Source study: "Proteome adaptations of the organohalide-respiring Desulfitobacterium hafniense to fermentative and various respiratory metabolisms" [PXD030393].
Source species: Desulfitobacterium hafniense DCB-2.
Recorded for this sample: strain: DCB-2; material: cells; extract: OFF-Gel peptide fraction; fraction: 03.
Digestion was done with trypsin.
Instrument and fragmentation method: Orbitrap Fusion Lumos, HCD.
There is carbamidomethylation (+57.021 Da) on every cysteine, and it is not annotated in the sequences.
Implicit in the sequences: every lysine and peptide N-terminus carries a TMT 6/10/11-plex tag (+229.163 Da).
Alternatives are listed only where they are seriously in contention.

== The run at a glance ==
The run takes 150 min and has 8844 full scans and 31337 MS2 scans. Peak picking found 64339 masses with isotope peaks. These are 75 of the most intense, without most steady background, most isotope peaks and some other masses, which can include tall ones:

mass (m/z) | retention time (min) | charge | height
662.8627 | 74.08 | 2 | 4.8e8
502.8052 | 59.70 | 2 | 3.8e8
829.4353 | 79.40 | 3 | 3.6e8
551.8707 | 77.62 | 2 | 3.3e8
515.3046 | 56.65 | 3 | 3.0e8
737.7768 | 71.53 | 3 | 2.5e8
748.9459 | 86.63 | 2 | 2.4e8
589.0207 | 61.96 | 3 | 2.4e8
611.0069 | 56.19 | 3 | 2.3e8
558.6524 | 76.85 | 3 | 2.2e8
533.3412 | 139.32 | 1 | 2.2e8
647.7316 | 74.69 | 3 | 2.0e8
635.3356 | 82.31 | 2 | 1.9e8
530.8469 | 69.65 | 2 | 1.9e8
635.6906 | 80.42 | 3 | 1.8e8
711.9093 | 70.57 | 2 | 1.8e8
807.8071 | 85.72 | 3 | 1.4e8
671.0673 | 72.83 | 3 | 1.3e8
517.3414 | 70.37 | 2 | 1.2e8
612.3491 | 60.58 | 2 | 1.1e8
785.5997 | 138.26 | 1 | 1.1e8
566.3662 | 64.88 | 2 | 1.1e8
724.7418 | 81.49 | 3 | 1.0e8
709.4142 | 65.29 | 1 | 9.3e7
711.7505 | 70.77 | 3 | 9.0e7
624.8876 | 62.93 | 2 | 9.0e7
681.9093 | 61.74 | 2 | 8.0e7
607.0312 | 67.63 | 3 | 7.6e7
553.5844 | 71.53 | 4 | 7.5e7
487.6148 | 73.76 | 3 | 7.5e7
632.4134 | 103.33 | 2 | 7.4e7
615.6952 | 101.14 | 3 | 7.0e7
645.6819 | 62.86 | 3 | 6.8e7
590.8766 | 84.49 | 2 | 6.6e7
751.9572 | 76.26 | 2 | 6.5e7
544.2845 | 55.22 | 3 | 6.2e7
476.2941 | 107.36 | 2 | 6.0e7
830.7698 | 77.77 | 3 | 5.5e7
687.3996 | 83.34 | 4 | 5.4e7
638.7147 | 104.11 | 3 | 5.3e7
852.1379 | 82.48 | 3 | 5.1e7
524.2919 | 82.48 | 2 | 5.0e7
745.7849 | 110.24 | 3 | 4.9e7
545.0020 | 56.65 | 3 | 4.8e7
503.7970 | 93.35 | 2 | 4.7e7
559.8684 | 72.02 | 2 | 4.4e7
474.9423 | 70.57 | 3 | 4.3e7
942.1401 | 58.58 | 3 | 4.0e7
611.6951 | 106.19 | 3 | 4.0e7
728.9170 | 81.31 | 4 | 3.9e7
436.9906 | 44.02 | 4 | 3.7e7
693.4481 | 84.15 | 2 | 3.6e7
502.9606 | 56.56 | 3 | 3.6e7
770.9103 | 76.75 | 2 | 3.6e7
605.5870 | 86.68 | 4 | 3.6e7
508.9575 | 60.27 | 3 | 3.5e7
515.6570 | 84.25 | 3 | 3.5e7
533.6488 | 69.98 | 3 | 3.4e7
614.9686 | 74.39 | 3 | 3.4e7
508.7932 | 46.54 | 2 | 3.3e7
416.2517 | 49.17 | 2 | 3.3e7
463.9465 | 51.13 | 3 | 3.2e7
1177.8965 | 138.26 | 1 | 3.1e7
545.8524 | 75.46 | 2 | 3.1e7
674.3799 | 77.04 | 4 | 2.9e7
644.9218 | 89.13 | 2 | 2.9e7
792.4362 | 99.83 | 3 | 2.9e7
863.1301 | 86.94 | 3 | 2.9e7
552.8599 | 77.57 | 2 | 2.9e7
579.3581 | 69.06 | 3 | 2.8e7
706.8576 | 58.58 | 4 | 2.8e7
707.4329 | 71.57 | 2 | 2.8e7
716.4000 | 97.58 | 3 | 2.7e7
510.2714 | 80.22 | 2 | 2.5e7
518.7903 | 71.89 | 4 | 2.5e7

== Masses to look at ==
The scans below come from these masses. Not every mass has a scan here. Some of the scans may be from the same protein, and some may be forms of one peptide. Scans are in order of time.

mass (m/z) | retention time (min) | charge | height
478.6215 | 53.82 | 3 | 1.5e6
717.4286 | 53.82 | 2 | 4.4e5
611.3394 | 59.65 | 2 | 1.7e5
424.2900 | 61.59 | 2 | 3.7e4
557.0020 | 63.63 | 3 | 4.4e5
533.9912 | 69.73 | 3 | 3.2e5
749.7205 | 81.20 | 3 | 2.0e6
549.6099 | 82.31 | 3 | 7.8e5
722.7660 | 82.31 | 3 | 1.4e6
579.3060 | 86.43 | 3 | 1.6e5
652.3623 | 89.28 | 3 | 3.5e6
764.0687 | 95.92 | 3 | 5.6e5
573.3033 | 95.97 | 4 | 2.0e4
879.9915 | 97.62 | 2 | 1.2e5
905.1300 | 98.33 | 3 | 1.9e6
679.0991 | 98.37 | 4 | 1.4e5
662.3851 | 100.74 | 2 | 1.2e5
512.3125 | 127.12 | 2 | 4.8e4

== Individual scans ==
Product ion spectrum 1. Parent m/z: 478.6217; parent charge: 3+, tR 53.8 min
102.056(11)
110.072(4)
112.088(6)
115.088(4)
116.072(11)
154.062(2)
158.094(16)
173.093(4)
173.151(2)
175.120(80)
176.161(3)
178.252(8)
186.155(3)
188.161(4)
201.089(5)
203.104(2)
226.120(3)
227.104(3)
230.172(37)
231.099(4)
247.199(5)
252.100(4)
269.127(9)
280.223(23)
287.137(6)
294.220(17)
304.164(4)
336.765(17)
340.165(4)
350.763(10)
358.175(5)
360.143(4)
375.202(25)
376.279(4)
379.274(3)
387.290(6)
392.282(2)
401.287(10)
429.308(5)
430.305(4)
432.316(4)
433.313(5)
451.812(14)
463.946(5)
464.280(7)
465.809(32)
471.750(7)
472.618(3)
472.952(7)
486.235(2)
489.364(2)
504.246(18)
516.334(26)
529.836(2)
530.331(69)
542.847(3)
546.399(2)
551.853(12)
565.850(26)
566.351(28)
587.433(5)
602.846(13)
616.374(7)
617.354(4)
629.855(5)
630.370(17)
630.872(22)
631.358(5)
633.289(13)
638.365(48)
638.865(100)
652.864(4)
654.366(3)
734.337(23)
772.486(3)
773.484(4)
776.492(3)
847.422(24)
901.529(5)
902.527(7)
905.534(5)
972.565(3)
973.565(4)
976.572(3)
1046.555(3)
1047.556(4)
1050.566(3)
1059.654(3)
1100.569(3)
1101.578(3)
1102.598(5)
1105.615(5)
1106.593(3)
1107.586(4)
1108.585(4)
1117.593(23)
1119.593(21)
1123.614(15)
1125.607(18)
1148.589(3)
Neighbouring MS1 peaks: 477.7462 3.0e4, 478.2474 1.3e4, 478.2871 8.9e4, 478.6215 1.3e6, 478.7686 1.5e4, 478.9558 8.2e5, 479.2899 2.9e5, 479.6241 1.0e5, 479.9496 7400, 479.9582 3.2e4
Putative peptide: KITEEAER
Probability correct: 0.99
Marked peaks: 175.120 y1; 530.331 b5^2+; 230.172 intact tag; 465.809 b4^2+; 566.351 b6^2+ M+1; 565.850 b6^2+; 375.202 y3; 847.422 y7; 734.337 y6; 630.872 b7^2+ M+1; 504.246 y4; 630.370 b7^2+; 294.220 b1^2+; 158.094 y1-NH3; 633.289 y5; 102.056 imm. E; 401.287 b3^2+; 350.763 b2^2+; 112.088 imm. R-NH3; 287.137 y2-NH3; 358.175 y3-NH3; 587.433 b1; 304.164 y2; 360.143 TEE internal; 1059.654 b5; 472.618 precursor-H2O^3+; 486.235 y4-H2O; 392.282 b3-H2O^2+

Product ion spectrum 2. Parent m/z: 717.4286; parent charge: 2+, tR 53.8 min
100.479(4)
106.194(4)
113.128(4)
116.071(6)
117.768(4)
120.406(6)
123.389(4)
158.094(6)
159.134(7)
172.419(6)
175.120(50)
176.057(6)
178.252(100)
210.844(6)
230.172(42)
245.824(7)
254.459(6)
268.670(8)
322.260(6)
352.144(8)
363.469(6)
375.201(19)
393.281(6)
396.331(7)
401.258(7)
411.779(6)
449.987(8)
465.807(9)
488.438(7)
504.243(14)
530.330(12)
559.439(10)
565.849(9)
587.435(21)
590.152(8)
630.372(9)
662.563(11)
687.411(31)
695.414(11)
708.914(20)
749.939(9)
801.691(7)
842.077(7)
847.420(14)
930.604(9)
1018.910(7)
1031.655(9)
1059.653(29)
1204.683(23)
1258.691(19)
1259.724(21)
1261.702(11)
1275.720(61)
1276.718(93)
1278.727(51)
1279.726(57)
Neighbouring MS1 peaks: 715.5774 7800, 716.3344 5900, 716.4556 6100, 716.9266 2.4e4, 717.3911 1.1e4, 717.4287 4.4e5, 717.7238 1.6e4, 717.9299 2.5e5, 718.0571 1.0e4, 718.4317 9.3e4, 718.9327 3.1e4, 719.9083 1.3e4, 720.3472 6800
Same neutral mass as scan 1, at another charge and at about the same time. Recurring here: scan 1's b5, b5^2+, b6^2+, b7^2+, y1, y3, y4 and y7.
Putative peptide: KITEEAER
Probability correct: 0.90
Marked peaks: 175.120 y1; 230.172 intact tag; 1059.653 b5; 587.435 b1; 1259.724 b7; 708.914 precursor-NH3^2+; 375.201 y3; 504.243 y4; 847.420 y7; 530.330 b5^2+; 559.439 a1; 630.372 b7^2+; 465.807 b4^2+; 565.849 b6^2+; 930.604 b4; 1031.655 a5; 158.094 y1-NH3

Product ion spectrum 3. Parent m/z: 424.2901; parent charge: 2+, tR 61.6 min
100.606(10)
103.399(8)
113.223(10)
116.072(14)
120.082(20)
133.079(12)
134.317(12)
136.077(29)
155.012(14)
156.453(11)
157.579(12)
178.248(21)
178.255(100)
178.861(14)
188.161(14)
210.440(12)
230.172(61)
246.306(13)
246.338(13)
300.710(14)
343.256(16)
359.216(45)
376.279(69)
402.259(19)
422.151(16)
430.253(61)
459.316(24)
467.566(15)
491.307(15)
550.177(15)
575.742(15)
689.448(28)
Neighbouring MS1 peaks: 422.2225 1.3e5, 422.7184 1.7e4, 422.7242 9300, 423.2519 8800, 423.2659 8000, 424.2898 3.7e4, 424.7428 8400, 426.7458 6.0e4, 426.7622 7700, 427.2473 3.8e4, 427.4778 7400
Putative peptide: no peptide assigned

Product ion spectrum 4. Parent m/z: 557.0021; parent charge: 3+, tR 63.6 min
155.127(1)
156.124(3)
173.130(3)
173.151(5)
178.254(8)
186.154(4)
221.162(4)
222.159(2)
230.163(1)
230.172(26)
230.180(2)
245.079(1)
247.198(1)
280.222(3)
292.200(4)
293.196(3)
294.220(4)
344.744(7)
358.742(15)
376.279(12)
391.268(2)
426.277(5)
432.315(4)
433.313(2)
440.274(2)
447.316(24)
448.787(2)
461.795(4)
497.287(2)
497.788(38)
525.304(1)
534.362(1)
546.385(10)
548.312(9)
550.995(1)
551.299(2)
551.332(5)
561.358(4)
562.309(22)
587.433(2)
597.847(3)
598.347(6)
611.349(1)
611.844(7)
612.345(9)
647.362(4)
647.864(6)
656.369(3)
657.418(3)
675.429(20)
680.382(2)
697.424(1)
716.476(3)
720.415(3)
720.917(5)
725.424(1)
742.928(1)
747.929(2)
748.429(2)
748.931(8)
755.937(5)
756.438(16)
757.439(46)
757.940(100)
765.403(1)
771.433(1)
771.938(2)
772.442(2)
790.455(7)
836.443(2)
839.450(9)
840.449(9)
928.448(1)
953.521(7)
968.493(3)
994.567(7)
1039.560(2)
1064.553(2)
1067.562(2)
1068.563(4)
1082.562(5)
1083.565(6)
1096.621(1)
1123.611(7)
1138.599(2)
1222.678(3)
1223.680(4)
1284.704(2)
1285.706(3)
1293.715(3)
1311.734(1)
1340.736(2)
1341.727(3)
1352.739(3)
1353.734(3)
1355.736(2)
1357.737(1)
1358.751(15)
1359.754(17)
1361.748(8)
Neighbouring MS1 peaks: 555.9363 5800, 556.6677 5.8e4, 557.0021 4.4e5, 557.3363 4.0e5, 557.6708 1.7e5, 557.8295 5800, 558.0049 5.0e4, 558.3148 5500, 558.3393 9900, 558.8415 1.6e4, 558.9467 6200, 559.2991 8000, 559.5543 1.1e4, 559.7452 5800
Putative peptide: KEYDEVAK
Probability correct: 0.99
Marked peaks: 497.788 b4^2+; 230.172 intact tag; 447.316 y2; 562.309 b5^2+; 675.429 y4; 358.742 b2^2+; 376.279 y1; 546.385 y3; 612.345 b6^2+ M+1; 1123.611 b5; 611.844 b6^2+; 790.455 y5; 953.521 y6; 994.567 b4; 647.864 b7^2+ M+1; 1083.565 y7 M+1; 551.332 precursor-NH3^3+; 1082.562 y7; 647.362 b7^2+; 1223.680 b6 M+1; 294.220 b1^2+; 657.418 y4-H2O; 1222.678 b6; 716.476 b2; 1293.715 b7; 772.442 y5-H2O; 587.433 b1; 440.274 b3^2+; 1064.553 y7-H2O; 550.995 precursor-H2O^3+

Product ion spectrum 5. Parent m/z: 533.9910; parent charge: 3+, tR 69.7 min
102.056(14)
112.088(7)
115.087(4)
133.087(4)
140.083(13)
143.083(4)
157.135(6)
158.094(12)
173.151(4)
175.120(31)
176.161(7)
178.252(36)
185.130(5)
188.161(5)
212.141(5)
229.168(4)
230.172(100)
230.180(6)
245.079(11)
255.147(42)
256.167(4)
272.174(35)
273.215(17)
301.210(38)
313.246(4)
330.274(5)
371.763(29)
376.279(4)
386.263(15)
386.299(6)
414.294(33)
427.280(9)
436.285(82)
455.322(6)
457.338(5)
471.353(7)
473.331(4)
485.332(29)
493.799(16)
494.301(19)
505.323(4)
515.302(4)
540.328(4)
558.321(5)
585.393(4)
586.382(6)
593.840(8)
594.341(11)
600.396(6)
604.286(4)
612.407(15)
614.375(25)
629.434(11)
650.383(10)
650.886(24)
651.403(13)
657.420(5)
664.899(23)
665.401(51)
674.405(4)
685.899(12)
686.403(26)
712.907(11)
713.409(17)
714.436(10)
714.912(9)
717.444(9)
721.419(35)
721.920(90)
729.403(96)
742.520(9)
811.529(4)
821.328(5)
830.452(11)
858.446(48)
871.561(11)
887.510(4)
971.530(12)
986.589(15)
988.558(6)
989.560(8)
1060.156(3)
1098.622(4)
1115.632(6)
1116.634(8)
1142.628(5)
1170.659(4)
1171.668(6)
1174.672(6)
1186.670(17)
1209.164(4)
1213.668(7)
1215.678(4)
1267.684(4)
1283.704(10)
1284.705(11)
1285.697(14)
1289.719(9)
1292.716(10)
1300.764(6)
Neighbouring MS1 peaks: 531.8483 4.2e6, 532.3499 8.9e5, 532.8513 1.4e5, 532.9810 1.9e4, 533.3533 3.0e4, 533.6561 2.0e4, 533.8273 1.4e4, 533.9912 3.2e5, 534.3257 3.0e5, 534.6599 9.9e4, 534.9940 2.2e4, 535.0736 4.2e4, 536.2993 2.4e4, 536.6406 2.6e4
Putative peptide: unidentified

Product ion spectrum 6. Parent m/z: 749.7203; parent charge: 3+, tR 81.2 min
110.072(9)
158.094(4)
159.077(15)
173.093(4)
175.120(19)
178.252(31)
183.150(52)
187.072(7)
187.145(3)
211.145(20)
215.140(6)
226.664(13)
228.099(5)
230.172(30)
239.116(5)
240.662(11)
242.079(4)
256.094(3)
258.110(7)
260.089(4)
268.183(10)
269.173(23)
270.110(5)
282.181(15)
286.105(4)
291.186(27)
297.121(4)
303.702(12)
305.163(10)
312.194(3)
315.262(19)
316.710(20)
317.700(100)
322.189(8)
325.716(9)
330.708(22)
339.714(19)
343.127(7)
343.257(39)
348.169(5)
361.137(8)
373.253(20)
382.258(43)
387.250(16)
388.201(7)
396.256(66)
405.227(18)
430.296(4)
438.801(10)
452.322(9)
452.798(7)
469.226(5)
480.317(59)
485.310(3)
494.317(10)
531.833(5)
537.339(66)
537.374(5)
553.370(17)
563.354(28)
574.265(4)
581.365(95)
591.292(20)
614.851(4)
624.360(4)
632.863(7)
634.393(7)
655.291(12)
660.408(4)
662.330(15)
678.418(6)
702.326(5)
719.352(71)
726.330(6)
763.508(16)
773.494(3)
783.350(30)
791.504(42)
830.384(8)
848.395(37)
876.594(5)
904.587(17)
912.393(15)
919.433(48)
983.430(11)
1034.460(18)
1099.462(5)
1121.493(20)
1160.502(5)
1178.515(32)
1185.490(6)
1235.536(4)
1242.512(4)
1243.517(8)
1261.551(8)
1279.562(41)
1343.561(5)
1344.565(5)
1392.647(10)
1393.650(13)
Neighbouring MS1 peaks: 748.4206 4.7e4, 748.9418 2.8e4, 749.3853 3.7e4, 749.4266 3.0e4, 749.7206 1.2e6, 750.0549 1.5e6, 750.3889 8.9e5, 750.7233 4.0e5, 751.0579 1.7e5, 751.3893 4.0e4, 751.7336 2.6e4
Putative peptide: IHTPIITGSDAEGAGEM[Oxidation]FR
Probability correct: 0.99
Marked peaks: 581.365 b3; 719.352 y7-CH4SO; 396.256 b5^2+; 480.317 b2; 183.150 PI-CO internal; 919.433 y9-CH4SO; 791.504 b5; 1279.562 y13-CH4SO; 343.257 b1; 848.395 y8-CH4SO; 1178.515 y12-CH4SO; 230.172 intact tag; 783.350 y7; 563.354 b3-H2O; 291.186 b3^2+; 330.708 b4-H2O^2+; 1121.493 y11-CH4SO; 211.145 PI internal; 591.292 y5-CH4SO; 175.120 y1; 315.262 a1; 339.714 b4^2+; 1034.460 y10-CH4SO; 405.227 y3-CH4SO; 553.370 a3; 904.587 b6; 387.250 b5-H2O^2+; 763.508 a5; 159.077 TG internal; 912.393 y8; 282.181 b3-H2O^2+; 662.330 y6-CH4SO; 1393.650 y14-CH4SO M+1; 655.291 y5; 983.430 y9; 240.662 b2^2+; 1392.647 y14-CH4SO; 305.163 y2-NH3; 494.317 b7-H2O^2+; 110.072 imm. H; 452.322 a2; 361.137 TGSD internal; 322.189 y2; 632.863 b10^2+; 258.110 AEG internal; 187.072 DA internal; 452.798 b6^2+; 1185.490 y11; 678.418 b4; 215.140 IT internal; 726.330 y6; 531.833 b8^2+; 1344.565 y13 M+1; 876.594 a6; 239.116 HT internal; 1343.561 y13; 469.226 y3; 242.079 GSD-H2O internal; 660.408 b4-H2O; 158.094 y1-NH3; 1242.512 y12; 260.089 GSD internal; 187.145 IT-CO internal; 312.194 TPI internal; 773.494 b5-H2O

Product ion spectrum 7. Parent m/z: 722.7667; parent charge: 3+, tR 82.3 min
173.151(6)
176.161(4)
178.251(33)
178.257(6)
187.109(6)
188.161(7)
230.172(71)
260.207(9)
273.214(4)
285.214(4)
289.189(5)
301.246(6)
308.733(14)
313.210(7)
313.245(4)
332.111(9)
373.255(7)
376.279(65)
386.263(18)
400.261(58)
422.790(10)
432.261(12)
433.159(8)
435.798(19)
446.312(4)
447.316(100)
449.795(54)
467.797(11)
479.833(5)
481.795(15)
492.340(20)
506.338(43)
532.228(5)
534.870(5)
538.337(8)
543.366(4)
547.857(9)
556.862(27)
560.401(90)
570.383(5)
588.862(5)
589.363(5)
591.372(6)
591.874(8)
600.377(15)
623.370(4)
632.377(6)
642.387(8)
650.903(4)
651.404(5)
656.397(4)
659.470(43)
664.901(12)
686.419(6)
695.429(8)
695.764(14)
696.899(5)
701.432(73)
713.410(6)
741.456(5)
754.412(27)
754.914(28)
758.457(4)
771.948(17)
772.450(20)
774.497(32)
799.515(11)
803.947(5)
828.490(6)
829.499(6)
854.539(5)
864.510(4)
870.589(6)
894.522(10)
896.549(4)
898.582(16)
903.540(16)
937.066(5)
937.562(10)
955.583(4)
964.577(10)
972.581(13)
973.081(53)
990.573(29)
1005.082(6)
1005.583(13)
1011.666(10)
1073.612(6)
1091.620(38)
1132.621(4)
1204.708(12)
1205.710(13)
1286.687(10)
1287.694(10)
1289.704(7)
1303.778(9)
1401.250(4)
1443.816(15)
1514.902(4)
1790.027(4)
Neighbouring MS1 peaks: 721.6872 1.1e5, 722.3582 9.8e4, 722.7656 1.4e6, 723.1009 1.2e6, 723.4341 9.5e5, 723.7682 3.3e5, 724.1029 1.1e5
Putative peptide: M[Oxidation]KEVITSEDVLAK
Probability correct: 0.99
Marked peaks: 447.316 y2; 560.401 y3; 701.432 precursor-CH4SO^3+; 230.172 intact tag; 376.279 y1; 659.470 y4; 1091.620 y8; 774.497 y5; 990.573 y7; 754.914 b9^2+ M+1; 754.412 b9^2+; 898.582 b4-CH4SO; 903.540 y6; 1443.816 b9-CH4SO; 481.795 b4^2+; 1205.710 y9 M+1; 1204.708 y9; 432.261 b3^2+; 799.515 b3-CH4SO; 1011.666 b5-CH4SO; 332.111 SED internal; 1303.778 y10; 538.337 b5^2+; 433.159 TSED internal; 1073.612 y8-H2O; 632.377 b7^2+; 803.947 b10^2+; 589.363 b6^2+ M+1; 696.899 b8^2+; 588.862 b6^2+; 623.370 b7-H2O^2+

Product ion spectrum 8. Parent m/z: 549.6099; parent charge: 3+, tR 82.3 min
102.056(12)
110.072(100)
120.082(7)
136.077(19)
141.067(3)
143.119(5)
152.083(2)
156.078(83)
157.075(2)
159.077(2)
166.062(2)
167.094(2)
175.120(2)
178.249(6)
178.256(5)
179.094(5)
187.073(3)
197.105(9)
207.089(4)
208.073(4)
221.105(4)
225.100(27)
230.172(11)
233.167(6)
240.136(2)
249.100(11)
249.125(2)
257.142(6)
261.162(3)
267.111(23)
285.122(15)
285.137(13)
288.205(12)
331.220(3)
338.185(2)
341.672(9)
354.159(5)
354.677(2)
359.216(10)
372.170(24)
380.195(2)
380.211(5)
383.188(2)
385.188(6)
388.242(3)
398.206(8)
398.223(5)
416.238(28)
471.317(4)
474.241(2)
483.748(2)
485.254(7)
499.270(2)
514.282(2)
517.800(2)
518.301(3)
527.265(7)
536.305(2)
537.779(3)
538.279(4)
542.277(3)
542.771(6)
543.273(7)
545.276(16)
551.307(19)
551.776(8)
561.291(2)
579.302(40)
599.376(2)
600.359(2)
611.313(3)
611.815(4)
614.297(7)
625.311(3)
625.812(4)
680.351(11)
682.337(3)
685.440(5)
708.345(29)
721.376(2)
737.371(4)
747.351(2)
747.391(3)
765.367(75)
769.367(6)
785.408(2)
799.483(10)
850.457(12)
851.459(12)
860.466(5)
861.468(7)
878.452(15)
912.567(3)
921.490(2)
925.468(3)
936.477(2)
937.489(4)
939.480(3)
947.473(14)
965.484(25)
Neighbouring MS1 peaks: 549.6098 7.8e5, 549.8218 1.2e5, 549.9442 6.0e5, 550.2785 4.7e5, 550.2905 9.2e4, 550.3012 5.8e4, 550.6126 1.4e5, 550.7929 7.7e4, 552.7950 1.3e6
Putative peptide: EGYEGISHFIEH
Probability correct: 0.99
Marked peaks: 110.072 imm. H; 156.078 y1; 765.367 b5; 579.302 b3; 708.345 b4; 416.238 b2; 225.100 SH internal; 965.484 b7; 372.170 SHF internal; 267.111 y2-H2O; 551.307 a3; 136.077 imm. Y; 545.276 y4; 285.122 y2; 878.452 b6; 947.473 b7-H2O; 285.137 HF internal; 851.459 a6 M+1; 850.457 a6; 102.056 imm. E; 230.172 intact tag; 680.351 a4; 359.216 b1; 341.672 y5^2+; 197.105 SH-CO internal; 551.776 b8^2+; 398.206 y3; 485.254 ISHF internal; 543.273 b8-H2O^2+ M+1; 527.265 y4-H2O; 120.082 imm. F; 257.142 HF-CO internal; 233.167 FI-CO internal; 769.367 y6; 385.188 y6^2+; 542.771 b8-H2O^2+; 398.223 b2-H2O; 354.159 SHF-H2O internal; 207.089 SH-H2O internal; 625.812 b9^2+ M+1; 737.371 b11-H2O^2+; 937.489 a7; 682.337 y5; 261.162 FI internal; 625.311 b9^2+; 388.242 a2; 331.220 a1; 187.073 EG internal; 939.480 y8; 747.351 b5-H2O; 380.195 y3-H2O; 561.291 b3-H2O; 338.185 ISH internal; 159.077 EG-CO internal

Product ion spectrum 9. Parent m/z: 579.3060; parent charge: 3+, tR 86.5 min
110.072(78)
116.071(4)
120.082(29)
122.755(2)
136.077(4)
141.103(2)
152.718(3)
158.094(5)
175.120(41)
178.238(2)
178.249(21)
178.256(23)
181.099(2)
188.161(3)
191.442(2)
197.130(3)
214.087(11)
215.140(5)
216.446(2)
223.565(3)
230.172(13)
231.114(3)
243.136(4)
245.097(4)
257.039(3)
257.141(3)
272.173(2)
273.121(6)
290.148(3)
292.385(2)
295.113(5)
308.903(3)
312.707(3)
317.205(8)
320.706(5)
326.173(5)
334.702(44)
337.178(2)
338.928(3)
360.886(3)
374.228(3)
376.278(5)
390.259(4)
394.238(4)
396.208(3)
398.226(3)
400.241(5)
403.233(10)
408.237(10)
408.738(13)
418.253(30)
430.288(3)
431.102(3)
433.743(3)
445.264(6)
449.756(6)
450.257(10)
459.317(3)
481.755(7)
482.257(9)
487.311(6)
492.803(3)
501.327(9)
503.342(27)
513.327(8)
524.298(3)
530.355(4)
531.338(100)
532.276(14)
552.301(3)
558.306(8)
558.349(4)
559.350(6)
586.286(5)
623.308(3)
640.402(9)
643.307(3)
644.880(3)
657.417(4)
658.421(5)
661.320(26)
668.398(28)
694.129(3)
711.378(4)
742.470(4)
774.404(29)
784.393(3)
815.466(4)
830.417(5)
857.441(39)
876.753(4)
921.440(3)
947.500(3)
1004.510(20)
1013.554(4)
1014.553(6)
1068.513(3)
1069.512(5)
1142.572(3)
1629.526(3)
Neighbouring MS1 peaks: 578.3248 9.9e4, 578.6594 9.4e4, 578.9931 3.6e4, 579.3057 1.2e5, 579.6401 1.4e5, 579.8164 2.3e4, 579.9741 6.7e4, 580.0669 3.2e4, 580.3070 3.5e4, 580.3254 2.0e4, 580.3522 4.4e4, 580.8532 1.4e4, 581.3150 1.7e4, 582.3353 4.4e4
Putative peptide: STLHFM[Oxidation]IEELDR
Probability correct: 0.99
Marked peaks: 531.338 b3; 110.072 imm. H; 334.702 b4^2+; 175.120 y1; 857.441 y7-CH4SO; 418.253 b2; 774.404 y6; 120.082 imm. F; 668.398 b4; 503.342 a3; 661.320 y5; 1004.510 y8-CH4SO; 532.276 y4; 230.172 intact tag; 403.233 y3; 408.237 b5^2+; 640.402 a4; 482.257 b6^2+ M+1; 317.205 b1; 513.327 b3-H2O; 481.755 b6^2+; 273.121 y2-NH3; 215.140 TL internal; 400.241 b2-H2O; 158.094 y1-NH3; 295.113 FM[Oxidation] internal; 243.136 IE internal; 390.259 a2; 815.466 b5; 643.307 y5-H2O; 921.440 y7; 1068.513 y8; 197.130 TL-H2O internal; 290.148 y2

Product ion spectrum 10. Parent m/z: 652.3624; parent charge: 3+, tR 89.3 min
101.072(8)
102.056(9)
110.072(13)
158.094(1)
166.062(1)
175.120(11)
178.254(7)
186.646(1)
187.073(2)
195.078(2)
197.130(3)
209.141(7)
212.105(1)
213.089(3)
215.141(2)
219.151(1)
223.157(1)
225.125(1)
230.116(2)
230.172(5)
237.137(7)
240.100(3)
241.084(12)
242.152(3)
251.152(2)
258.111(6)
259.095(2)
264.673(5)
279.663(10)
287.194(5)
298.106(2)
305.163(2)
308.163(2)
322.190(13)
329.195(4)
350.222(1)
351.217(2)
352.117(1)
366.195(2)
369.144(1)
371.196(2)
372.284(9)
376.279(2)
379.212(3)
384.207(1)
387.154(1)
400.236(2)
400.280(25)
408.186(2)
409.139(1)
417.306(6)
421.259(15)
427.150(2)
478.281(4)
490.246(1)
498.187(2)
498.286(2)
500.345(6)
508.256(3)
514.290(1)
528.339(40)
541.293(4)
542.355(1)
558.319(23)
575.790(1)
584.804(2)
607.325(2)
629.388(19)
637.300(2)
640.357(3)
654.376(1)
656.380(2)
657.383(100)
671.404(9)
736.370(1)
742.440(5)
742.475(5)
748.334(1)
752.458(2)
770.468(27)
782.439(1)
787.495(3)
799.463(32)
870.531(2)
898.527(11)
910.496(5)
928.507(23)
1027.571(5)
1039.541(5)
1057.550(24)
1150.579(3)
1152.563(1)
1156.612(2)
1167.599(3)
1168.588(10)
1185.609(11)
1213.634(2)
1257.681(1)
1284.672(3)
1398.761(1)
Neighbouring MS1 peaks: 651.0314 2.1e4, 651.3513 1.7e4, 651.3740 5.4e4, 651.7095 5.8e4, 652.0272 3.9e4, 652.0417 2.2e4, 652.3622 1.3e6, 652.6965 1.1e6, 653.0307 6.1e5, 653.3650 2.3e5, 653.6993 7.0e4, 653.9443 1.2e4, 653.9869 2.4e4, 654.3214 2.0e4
Putative peptide: GIQELQEEGAIHVFR
Probability correct: 0.99
Marked peaks: 657.383 b4; 528.339 b3; 799.463 y7; 770.468 b5; 400.280 b2; 1057.550 y9; 928.507 y8; 558.319 y4; 629.388 a4; 421.259 y3; 322.190 y2; 110.072 imm. H; 241.084 EE-H2O internal; 898.527 b6; 1185.609 y10; 175.120 y1; 279.663 y4^2+; 1168.588 y10-NH3; 671.404 y5; 372.284 a2; 102.056 imm. E; 101.072 imm. Q; 237.137 HV internal; 209.141 HV-CO internal; 258.111 QE internal; 500.345 a3; 287.194 b1; 910.496 y8-H2O; 1039.541 y9-H2O; 1027.571 b7; 742.440 y6; 230.172 intact tag; 742.475 a5; 541.293 y4-NH3; 379.212 GAIH internal; 1284.672 b10; 242.152 IQ internal; 640.357 b4-NH3; 240.100 QE-H2O internal; 1167.599 y10-H2O; 251.152 IH internal; 305.163 y2-NH3; 1213.634 b9; 870.531 a6; 230.116 QE-CO internal; 371.196 IQE internal; 187.073 EG internal; 400.236 y7^2+; 1156.612 b8; 752.458 b5-H2O; 259.095 EE internal; 158.094 y1-NH3; 782.439 y7-NH3; 223.157 IH-CO internal; 387.154 QEE internal; 369.144 QEE-H2O internal; 350.222 IHV internal; 654.376 y5-NH3; 384.207 HVF internal

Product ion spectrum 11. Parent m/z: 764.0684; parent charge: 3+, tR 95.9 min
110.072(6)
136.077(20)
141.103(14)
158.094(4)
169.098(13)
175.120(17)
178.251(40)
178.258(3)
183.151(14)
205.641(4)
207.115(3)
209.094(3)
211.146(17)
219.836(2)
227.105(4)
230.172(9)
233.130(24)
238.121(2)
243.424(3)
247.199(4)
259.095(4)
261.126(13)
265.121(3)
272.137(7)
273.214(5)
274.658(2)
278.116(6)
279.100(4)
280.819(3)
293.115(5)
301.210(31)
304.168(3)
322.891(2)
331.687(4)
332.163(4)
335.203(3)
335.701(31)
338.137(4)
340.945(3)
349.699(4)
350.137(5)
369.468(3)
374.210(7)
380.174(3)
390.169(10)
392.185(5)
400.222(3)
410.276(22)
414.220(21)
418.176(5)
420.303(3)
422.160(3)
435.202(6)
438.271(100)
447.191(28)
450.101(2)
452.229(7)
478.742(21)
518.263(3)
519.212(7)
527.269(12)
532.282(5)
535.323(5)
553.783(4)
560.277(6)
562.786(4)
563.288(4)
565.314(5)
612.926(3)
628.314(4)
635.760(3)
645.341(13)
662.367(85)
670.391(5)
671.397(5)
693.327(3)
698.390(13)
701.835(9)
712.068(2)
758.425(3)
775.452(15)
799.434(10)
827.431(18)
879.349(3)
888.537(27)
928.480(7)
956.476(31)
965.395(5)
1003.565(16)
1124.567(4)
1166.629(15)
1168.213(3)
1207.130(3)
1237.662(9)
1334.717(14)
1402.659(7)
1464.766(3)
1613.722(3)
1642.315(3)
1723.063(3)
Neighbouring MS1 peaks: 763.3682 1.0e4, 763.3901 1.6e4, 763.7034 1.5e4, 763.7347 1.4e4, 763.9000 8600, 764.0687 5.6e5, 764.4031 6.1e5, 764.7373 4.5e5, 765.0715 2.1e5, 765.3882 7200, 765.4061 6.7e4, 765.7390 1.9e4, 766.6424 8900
Putative peptide: AHPYEEPAYDLIPLYNR
Probability correct: 0.99
Marked peaks: 438.271 b2; 662.367 y5; 301.210 b1; 956.476 b6; 447.191 PAYD internal; 888.537 y7; 233.130 PY-CO internal; 410.276 a2; 478.742 b6^2+; 414.220 b5^2+; 136.077 imm. Y; 827.431 b5; 175.120 y1; 211.146 IP internal; 1003.565 y8; 1166.629 y9; 775.452 y6; 183.151 IP-CO internal; 1334.717 y11; 141.103 PA-CO internal; 169.098 PA internal; 698.390 b4; 645.341 y5-NH3; 261.126 PY internal; 527.269 b7^2+; 390.169 PYE internal; 799.434 a5; 230.172 intact tag; 701.835 b10^2+; 1237.662 y10; 374.210 PLY internal; 928.480 a6; 272.137 y2-NH3; 1402.659 b10; 452.229 y3; 519.212 PYEE internal; 560.277 PAYDL internal; 435.202 y3-NH3; 110.072 imm. H; 278.116 YN internal; 293.115 YE internal; 350.137 AYD internal; 273.214 a1; 670.391 a4; 565.314 y4; 392.185 YDL internal; 535.323 b3; 563.288 b8^2+ M+1; 158.094 y1-NH3; 332.163 PAY internal; 279.100 YD internal; 562.786 b8^2+; 553.783 b8-H2O^2+; 1124.567 b8; 349.699 b4^2+; 259.095 EE internal; 227.105 EP internal; 331.687 y5^2+; 265.121 YE-CO internal; 209.094 EP-H2O internal; 758.425 y6-NH3; 422.160 YEE internal; 518.263 b7-H2O^2+

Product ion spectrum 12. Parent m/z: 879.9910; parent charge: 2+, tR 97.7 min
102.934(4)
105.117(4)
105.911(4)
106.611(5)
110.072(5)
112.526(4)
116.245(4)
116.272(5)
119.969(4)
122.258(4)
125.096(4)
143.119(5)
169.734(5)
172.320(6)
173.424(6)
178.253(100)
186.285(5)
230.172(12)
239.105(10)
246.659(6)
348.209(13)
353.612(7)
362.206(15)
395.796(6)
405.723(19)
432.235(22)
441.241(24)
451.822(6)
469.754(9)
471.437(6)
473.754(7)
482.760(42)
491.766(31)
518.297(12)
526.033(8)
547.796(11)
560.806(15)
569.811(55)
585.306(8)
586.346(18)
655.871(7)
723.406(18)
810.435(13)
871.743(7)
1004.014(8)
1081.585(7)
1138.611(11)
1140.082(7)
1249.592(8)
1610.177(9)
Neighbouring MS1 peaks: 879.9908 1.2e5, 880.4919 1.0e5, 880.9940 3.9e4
Putative peptide: LQDHSATVGVIGLGY
Probability correct: 0.99
Marked peaks: 569.811 b9^2+; 482.760 b7-H2O^2+; 491.766 b7^2+; 723.406 b4; 586.346 b3; 560.806 b9-H2O^2+; 810.435 b5; 230.172 intact tag; 1138.611 b9; 239.105 y2; 1081.585 b8; 110.072 imm. H

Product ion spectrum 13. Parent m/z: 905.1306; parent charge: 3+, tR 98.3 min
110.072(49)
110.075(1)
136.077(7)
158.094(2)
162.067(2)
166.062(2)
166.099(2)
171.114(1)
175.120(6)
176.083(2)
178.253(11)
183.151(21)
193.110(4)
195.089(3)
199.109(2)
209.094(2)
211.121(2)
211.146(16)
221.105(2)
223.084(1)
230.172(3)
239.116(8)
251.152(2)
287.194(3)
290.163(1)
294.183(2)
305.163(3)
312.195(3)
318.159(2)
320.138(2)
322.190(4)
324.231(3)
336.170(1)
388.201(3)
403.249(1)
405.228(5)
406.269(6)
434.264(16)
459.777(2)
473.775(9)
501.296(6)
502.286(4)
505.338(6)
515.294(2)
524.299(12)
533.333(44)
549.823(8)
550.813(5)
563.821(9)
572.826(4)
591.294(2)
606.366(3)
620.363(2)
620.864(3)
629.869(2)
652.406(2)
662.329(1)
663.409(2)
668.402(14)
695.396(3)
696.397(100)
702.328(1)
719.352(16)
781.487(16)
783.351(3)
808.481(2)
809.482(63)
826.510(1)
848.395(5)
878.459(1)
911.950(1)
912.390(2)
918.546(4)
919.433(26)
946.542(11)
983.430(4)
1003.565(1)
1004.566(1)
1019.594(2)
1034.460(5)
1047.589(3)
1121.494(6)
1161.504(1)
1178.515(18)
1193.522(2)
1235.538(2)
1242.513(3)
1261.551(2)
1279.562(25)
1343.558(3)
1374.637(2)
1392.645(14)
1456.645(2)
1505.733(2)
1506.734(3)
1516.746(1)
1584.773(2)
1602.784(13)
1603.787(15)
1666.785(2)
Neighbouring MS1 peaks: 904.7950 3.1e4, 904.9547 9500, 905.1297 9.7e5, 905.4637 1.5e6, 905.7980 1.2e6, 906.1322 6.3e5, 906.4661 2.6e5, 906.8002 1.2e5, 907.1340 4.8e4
Against scan 6, the neutral mass is about 466.23 Da heavier. Recurring here: that scan's y1, y2, y7, y8, y9, y12 and y13. Moved by the same mass, divided by the ion's charge: that scan's b1 to 809.482 (b5 here), b2 to 946.542 (b6 here), b2^2+ to 473.775 (b6^2+ here), b3 to 1047.589 (b7 here), b3^2+ to 524.299 (b7^2+ here).
Putative peptide: GFVYIHTPIITGSDAEGAGEM[Oxidation]FR
Probability correct: 0.99
Marked peaks: 696.397 b4; 809.482 b5; 110.072 imm. H; 533.333 b3; 919.433 y9-CH4SO; 1279.562 y13-CH4SO; 183.151 PI-CO internal; 1178.515 y12-CH4SO; 434.264 b2; 211.146 PI internal; 781.487 a5; 719.352 y7-CH4SO; 1603.787 y16-CH4SO M+1; 1392.645 y14-CH4SO; 668.402 a4; 1602.784 y16-CH4SO; 524.299 b7^2+; 946.542 b6; 563.821 b8-H2O^2+; 473.775 b6^2+; 239.116 HT internal; 136.077 imm. Y; 175.120 y1; 505.338 a3; 406.269 a2; 1121.494 y11-CH4SO; 1034.460 y10-CH4SO; 405.228 y3-CH4SO; 848.395 y8-CH4SO; 572.826 b8^2+; 918.546 a6; 983.430 y9; 322.190 y2; 1506.734 y15-CH4SO M+1; 1343.558 y13; 1047.589 b7; 312.195 TPI internal; 620.864 b9-H2O^2+ M+1; 324.231 PII internal; 783.351 y7; 230.172 intact tag; 1242.513 y12; 287.194 b1; 305.163 y2-NH3; 620.363 b9-H2O^2+; 221.105 HT-H2O internal; 515.294 b7-H2O^2+; 251.152 IH internal; 1456.645 y14; 1505.733 y15-CH4SO; 591.294 y5-CH4SO; 199.109 TP internal; 294.183 TPI-H2O internal; 1666.785 y16; 211.121 HT-CO internal; 318.159 HTP-H2O internal; 1019.594 a7; 158.094 y1-NH3; 912.390 y8; 662.329 y6-CH4SO; 336.170 HTP internal; 171.114 TP-CO internal

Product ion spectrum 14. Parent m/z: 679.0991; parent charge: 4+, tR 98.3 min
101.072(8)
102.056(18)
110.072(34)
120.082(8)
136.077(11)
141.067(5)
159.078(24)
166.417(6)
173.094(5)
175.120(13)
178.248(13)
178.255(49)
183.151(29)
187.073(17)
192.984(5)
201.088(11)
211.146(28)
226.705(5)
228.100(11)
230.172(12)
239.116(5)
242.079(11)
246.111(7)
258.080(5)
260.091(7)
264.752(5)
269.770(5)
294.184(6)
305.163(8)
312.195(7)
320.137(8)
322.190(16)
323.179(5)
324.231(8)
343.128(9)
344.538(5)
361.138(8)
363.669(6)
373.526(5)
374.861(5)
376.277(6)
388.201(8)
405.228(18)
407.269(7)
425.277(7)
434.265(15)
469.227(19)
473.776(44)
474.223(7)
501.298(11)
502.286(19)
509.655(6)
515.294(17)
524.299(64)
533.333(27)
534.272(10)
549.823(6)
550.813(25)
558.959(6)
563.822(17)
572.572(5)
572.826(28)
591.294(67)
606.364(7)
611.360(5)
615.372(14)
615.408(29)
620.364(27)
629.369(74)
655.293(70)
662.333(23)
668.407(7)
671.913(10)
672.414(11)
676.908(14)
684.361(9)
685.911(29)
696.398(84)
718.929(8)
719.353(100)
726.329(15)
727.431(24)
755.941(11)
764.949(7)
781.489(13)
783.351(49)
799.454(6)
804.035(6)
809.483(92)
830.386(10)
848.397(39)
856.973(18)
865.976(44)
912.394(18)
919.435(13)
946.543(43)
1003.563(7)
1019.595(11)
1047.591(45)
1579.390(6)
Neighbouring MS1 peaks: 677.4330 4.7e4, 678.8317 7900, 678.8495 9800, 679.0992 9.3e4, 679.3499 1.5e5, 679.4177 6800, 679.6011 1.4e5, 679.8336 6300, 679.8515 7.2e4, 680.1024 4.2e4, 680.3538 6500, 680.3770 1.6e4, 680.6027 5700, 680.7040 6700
Same neutral mass as scan 13, at another charge and at about the same time. Shared peaks include that scan's b6^2+, b7, b7^2+, b8^2+, y1, y2, y7 and y8.
Putative peptide: GFVYIHTPIITGSDAEGAGEM[Oxidation]FR
Probability correct: 0.99
Marked peaks: 719.353 y7-CH4SO; 809.483 b5; 696.398 b4; 629.369 b9^2+; 655.293 y5; 591.294 y5-CH4SO; 524.299 b7^2+; 783.351 y7; 1047.591 b7; 865.976 b14^2+; 473.776 b6^2+; 946.543 b6; 848.397 y8-CH4SO; 110.072 imm. H; 183.151 PI-CO internal; 685.911 b10^2+; 572.826 b8^2+; 211.146 PI internal; 533.333 b3; 620.364 b9-H2O^2+; 159.078 TG internal; 727.431 b11-H2O^2+; 662.333 y6-CH4SO; 469.227 y3; 405.228 y3-CH4SO; 856.973 b14-H2O^2+; 912.394 y8; 102.056 imm. E; 563.822 b8-H2O^2+; 187.073 DA internal; 515.294 b7-H2O^2+; 322.190 y2; 434.265 b2; 726.329 y6; 676.908 b10-H2O^2+; 175.120 y1; 781.489 a5; 919.435 y9-CH4SO; 230.172 intact tag; 228.100 TGS-H2O internal; 1019.595 a7; 201.088 AE internal; 242.079 GSD-H2O internal; 755.941 b12-H2O^2+; 136.077 imm. Y; 534.272 y4-CH4SO; 361.138 TGSD internal; 305.163 y2-NH3; 324.231 PII internal; 120.082 imm. F; 312.195 TPI internal; 764.949 b12^2+; 246.111 TGS internal; 668.407 a4; 425.277 TPII internal; 260.091 GSD internal; 363.669 y6^2+; 799.454 b13-H2O^2+; 294.184 TPI-H2O internal; 141.067 TG-H2O internal; 239.116 HT internal; 173.094 AE-CO internal

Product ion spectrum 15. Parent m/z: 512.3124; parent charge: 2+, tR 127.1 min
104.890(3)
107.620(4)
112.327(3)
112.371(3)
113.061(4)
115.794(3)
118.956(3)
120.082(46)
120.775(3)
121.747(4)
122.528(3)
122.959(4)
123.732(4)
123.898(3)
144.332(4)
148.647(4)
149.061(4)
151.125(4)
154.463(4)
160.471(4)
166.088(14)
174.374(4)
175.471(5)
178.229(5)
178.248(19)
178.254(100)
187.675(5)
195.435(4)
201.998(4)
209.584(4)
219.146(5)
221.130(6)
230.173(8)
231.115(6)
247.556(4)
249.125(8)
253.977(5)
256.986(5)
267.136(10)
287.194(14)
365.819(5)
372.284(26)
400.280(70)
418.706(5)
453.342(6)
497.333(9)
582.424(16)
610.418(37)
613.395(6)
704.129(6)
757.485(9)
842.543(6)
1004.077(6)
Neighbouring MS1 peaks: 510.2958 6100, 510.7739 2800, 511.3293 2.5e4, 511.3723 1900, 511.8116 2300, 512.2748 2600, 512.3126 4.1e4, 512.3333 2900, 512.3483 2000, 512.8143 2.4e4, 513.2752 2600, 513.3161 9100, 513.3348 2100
Putative peptide: GIPIFTF
Probability correct: 0.99
Marked peaks: 400.280 b2; 120.082 imm. F; 610.418 b4; 372.284 a2; 582.424 a4; 166.088 y1; 287.194 b1; 267.136 y2; 497.333 b3; 757.485 b5; 249.125 y2-H2O; 230.173 intact tag

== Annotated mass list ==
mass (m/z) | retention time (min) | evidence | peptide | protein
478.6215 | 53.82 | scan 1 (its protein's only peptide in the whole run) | KITEEAER | Ribonuclease, Rne/Rng family (B8FUS4) (rests on one peptide)
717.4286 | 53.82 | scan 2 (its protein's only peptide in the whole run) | KITEEAER | Ribonuclease, Rne/Rng family (B8FUS4) (rests on one peptide)
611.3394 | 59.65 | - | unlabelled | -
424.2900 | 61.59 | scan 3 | unlabelled | -
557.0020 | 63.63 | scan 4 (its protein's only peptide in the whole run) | KEYDEVAK | Putative serine protein kinase, PrkA (B8FYV6) (rests on one peptide)
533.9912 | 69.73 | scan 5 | unlabelled | -
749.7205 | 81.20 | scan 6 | IHTPIITGSDAEGAGEM[Oxidation]FR | asnS
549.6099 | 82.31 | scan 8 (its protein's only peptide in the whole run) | EGYEGISHFIEH | Peptidase M16 domain protein (B8FQZ7) (rests on one peptide)
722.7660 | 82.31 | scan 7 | M[Oxidation]KEVITSEDVLAK | Nucleotide sugar dehydrogenase (B8FWK7)
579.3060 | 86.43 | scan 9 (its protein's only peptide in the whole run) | STLHFM[Oxidation]IEELDR | histidine kinase (B8G1J5) (rests on one peptide)
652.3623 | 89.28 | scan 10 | GIQELQEEGAIHVFR | prfC
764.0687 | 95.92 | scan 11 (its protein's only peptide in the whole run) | AHPYEEPAYDLIPLYNR | GTP cyclohydrolase 1 type 2 homolog (B8FTX9) (rests on one peptide)
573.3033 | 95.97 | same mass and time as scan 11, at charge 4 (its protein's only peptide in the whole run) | AHPYEEPAYDLIPLYNR | GTP cyclohydrolase 1 type 2 homolog (B8FTX9) (rests on one peptide)
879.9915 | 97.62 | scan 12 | LQDHSATVGVIGLGY | Nucleotide sugar dehydrogenase (B8FWK7)
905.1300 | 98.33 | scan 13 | GFVYIHTPIITGSDAEGAGEM[Oxidation]FR | asnS
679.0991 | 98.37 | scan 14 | GFVYIHTPIITGSDAEGAGEM[Oxidation]FR | asnS
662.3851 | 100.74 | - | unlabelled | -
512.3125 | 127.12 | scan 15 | GIPIFTF | prfC

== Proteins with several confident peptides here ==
- Scans 6, 13 and 14: 2 peptides of Asparagine--tRNA ligase (asnS, Q24MK1). These scans cover residues 153-175 of its 463 residues.
- Scans 7 and 12: 2 peptides of Nucleotide sugar dehydrogenase (Dhaf_4504, B8FWK7). These scans cover residues 4-16 and 22-36 of its 451 residues.
- Scans 10 and 15: 2 peptides of Peptide chain release factor 3 (prfC, B8G1M0). These scans cover residues 133-139 and 414-428 of its 529 residues.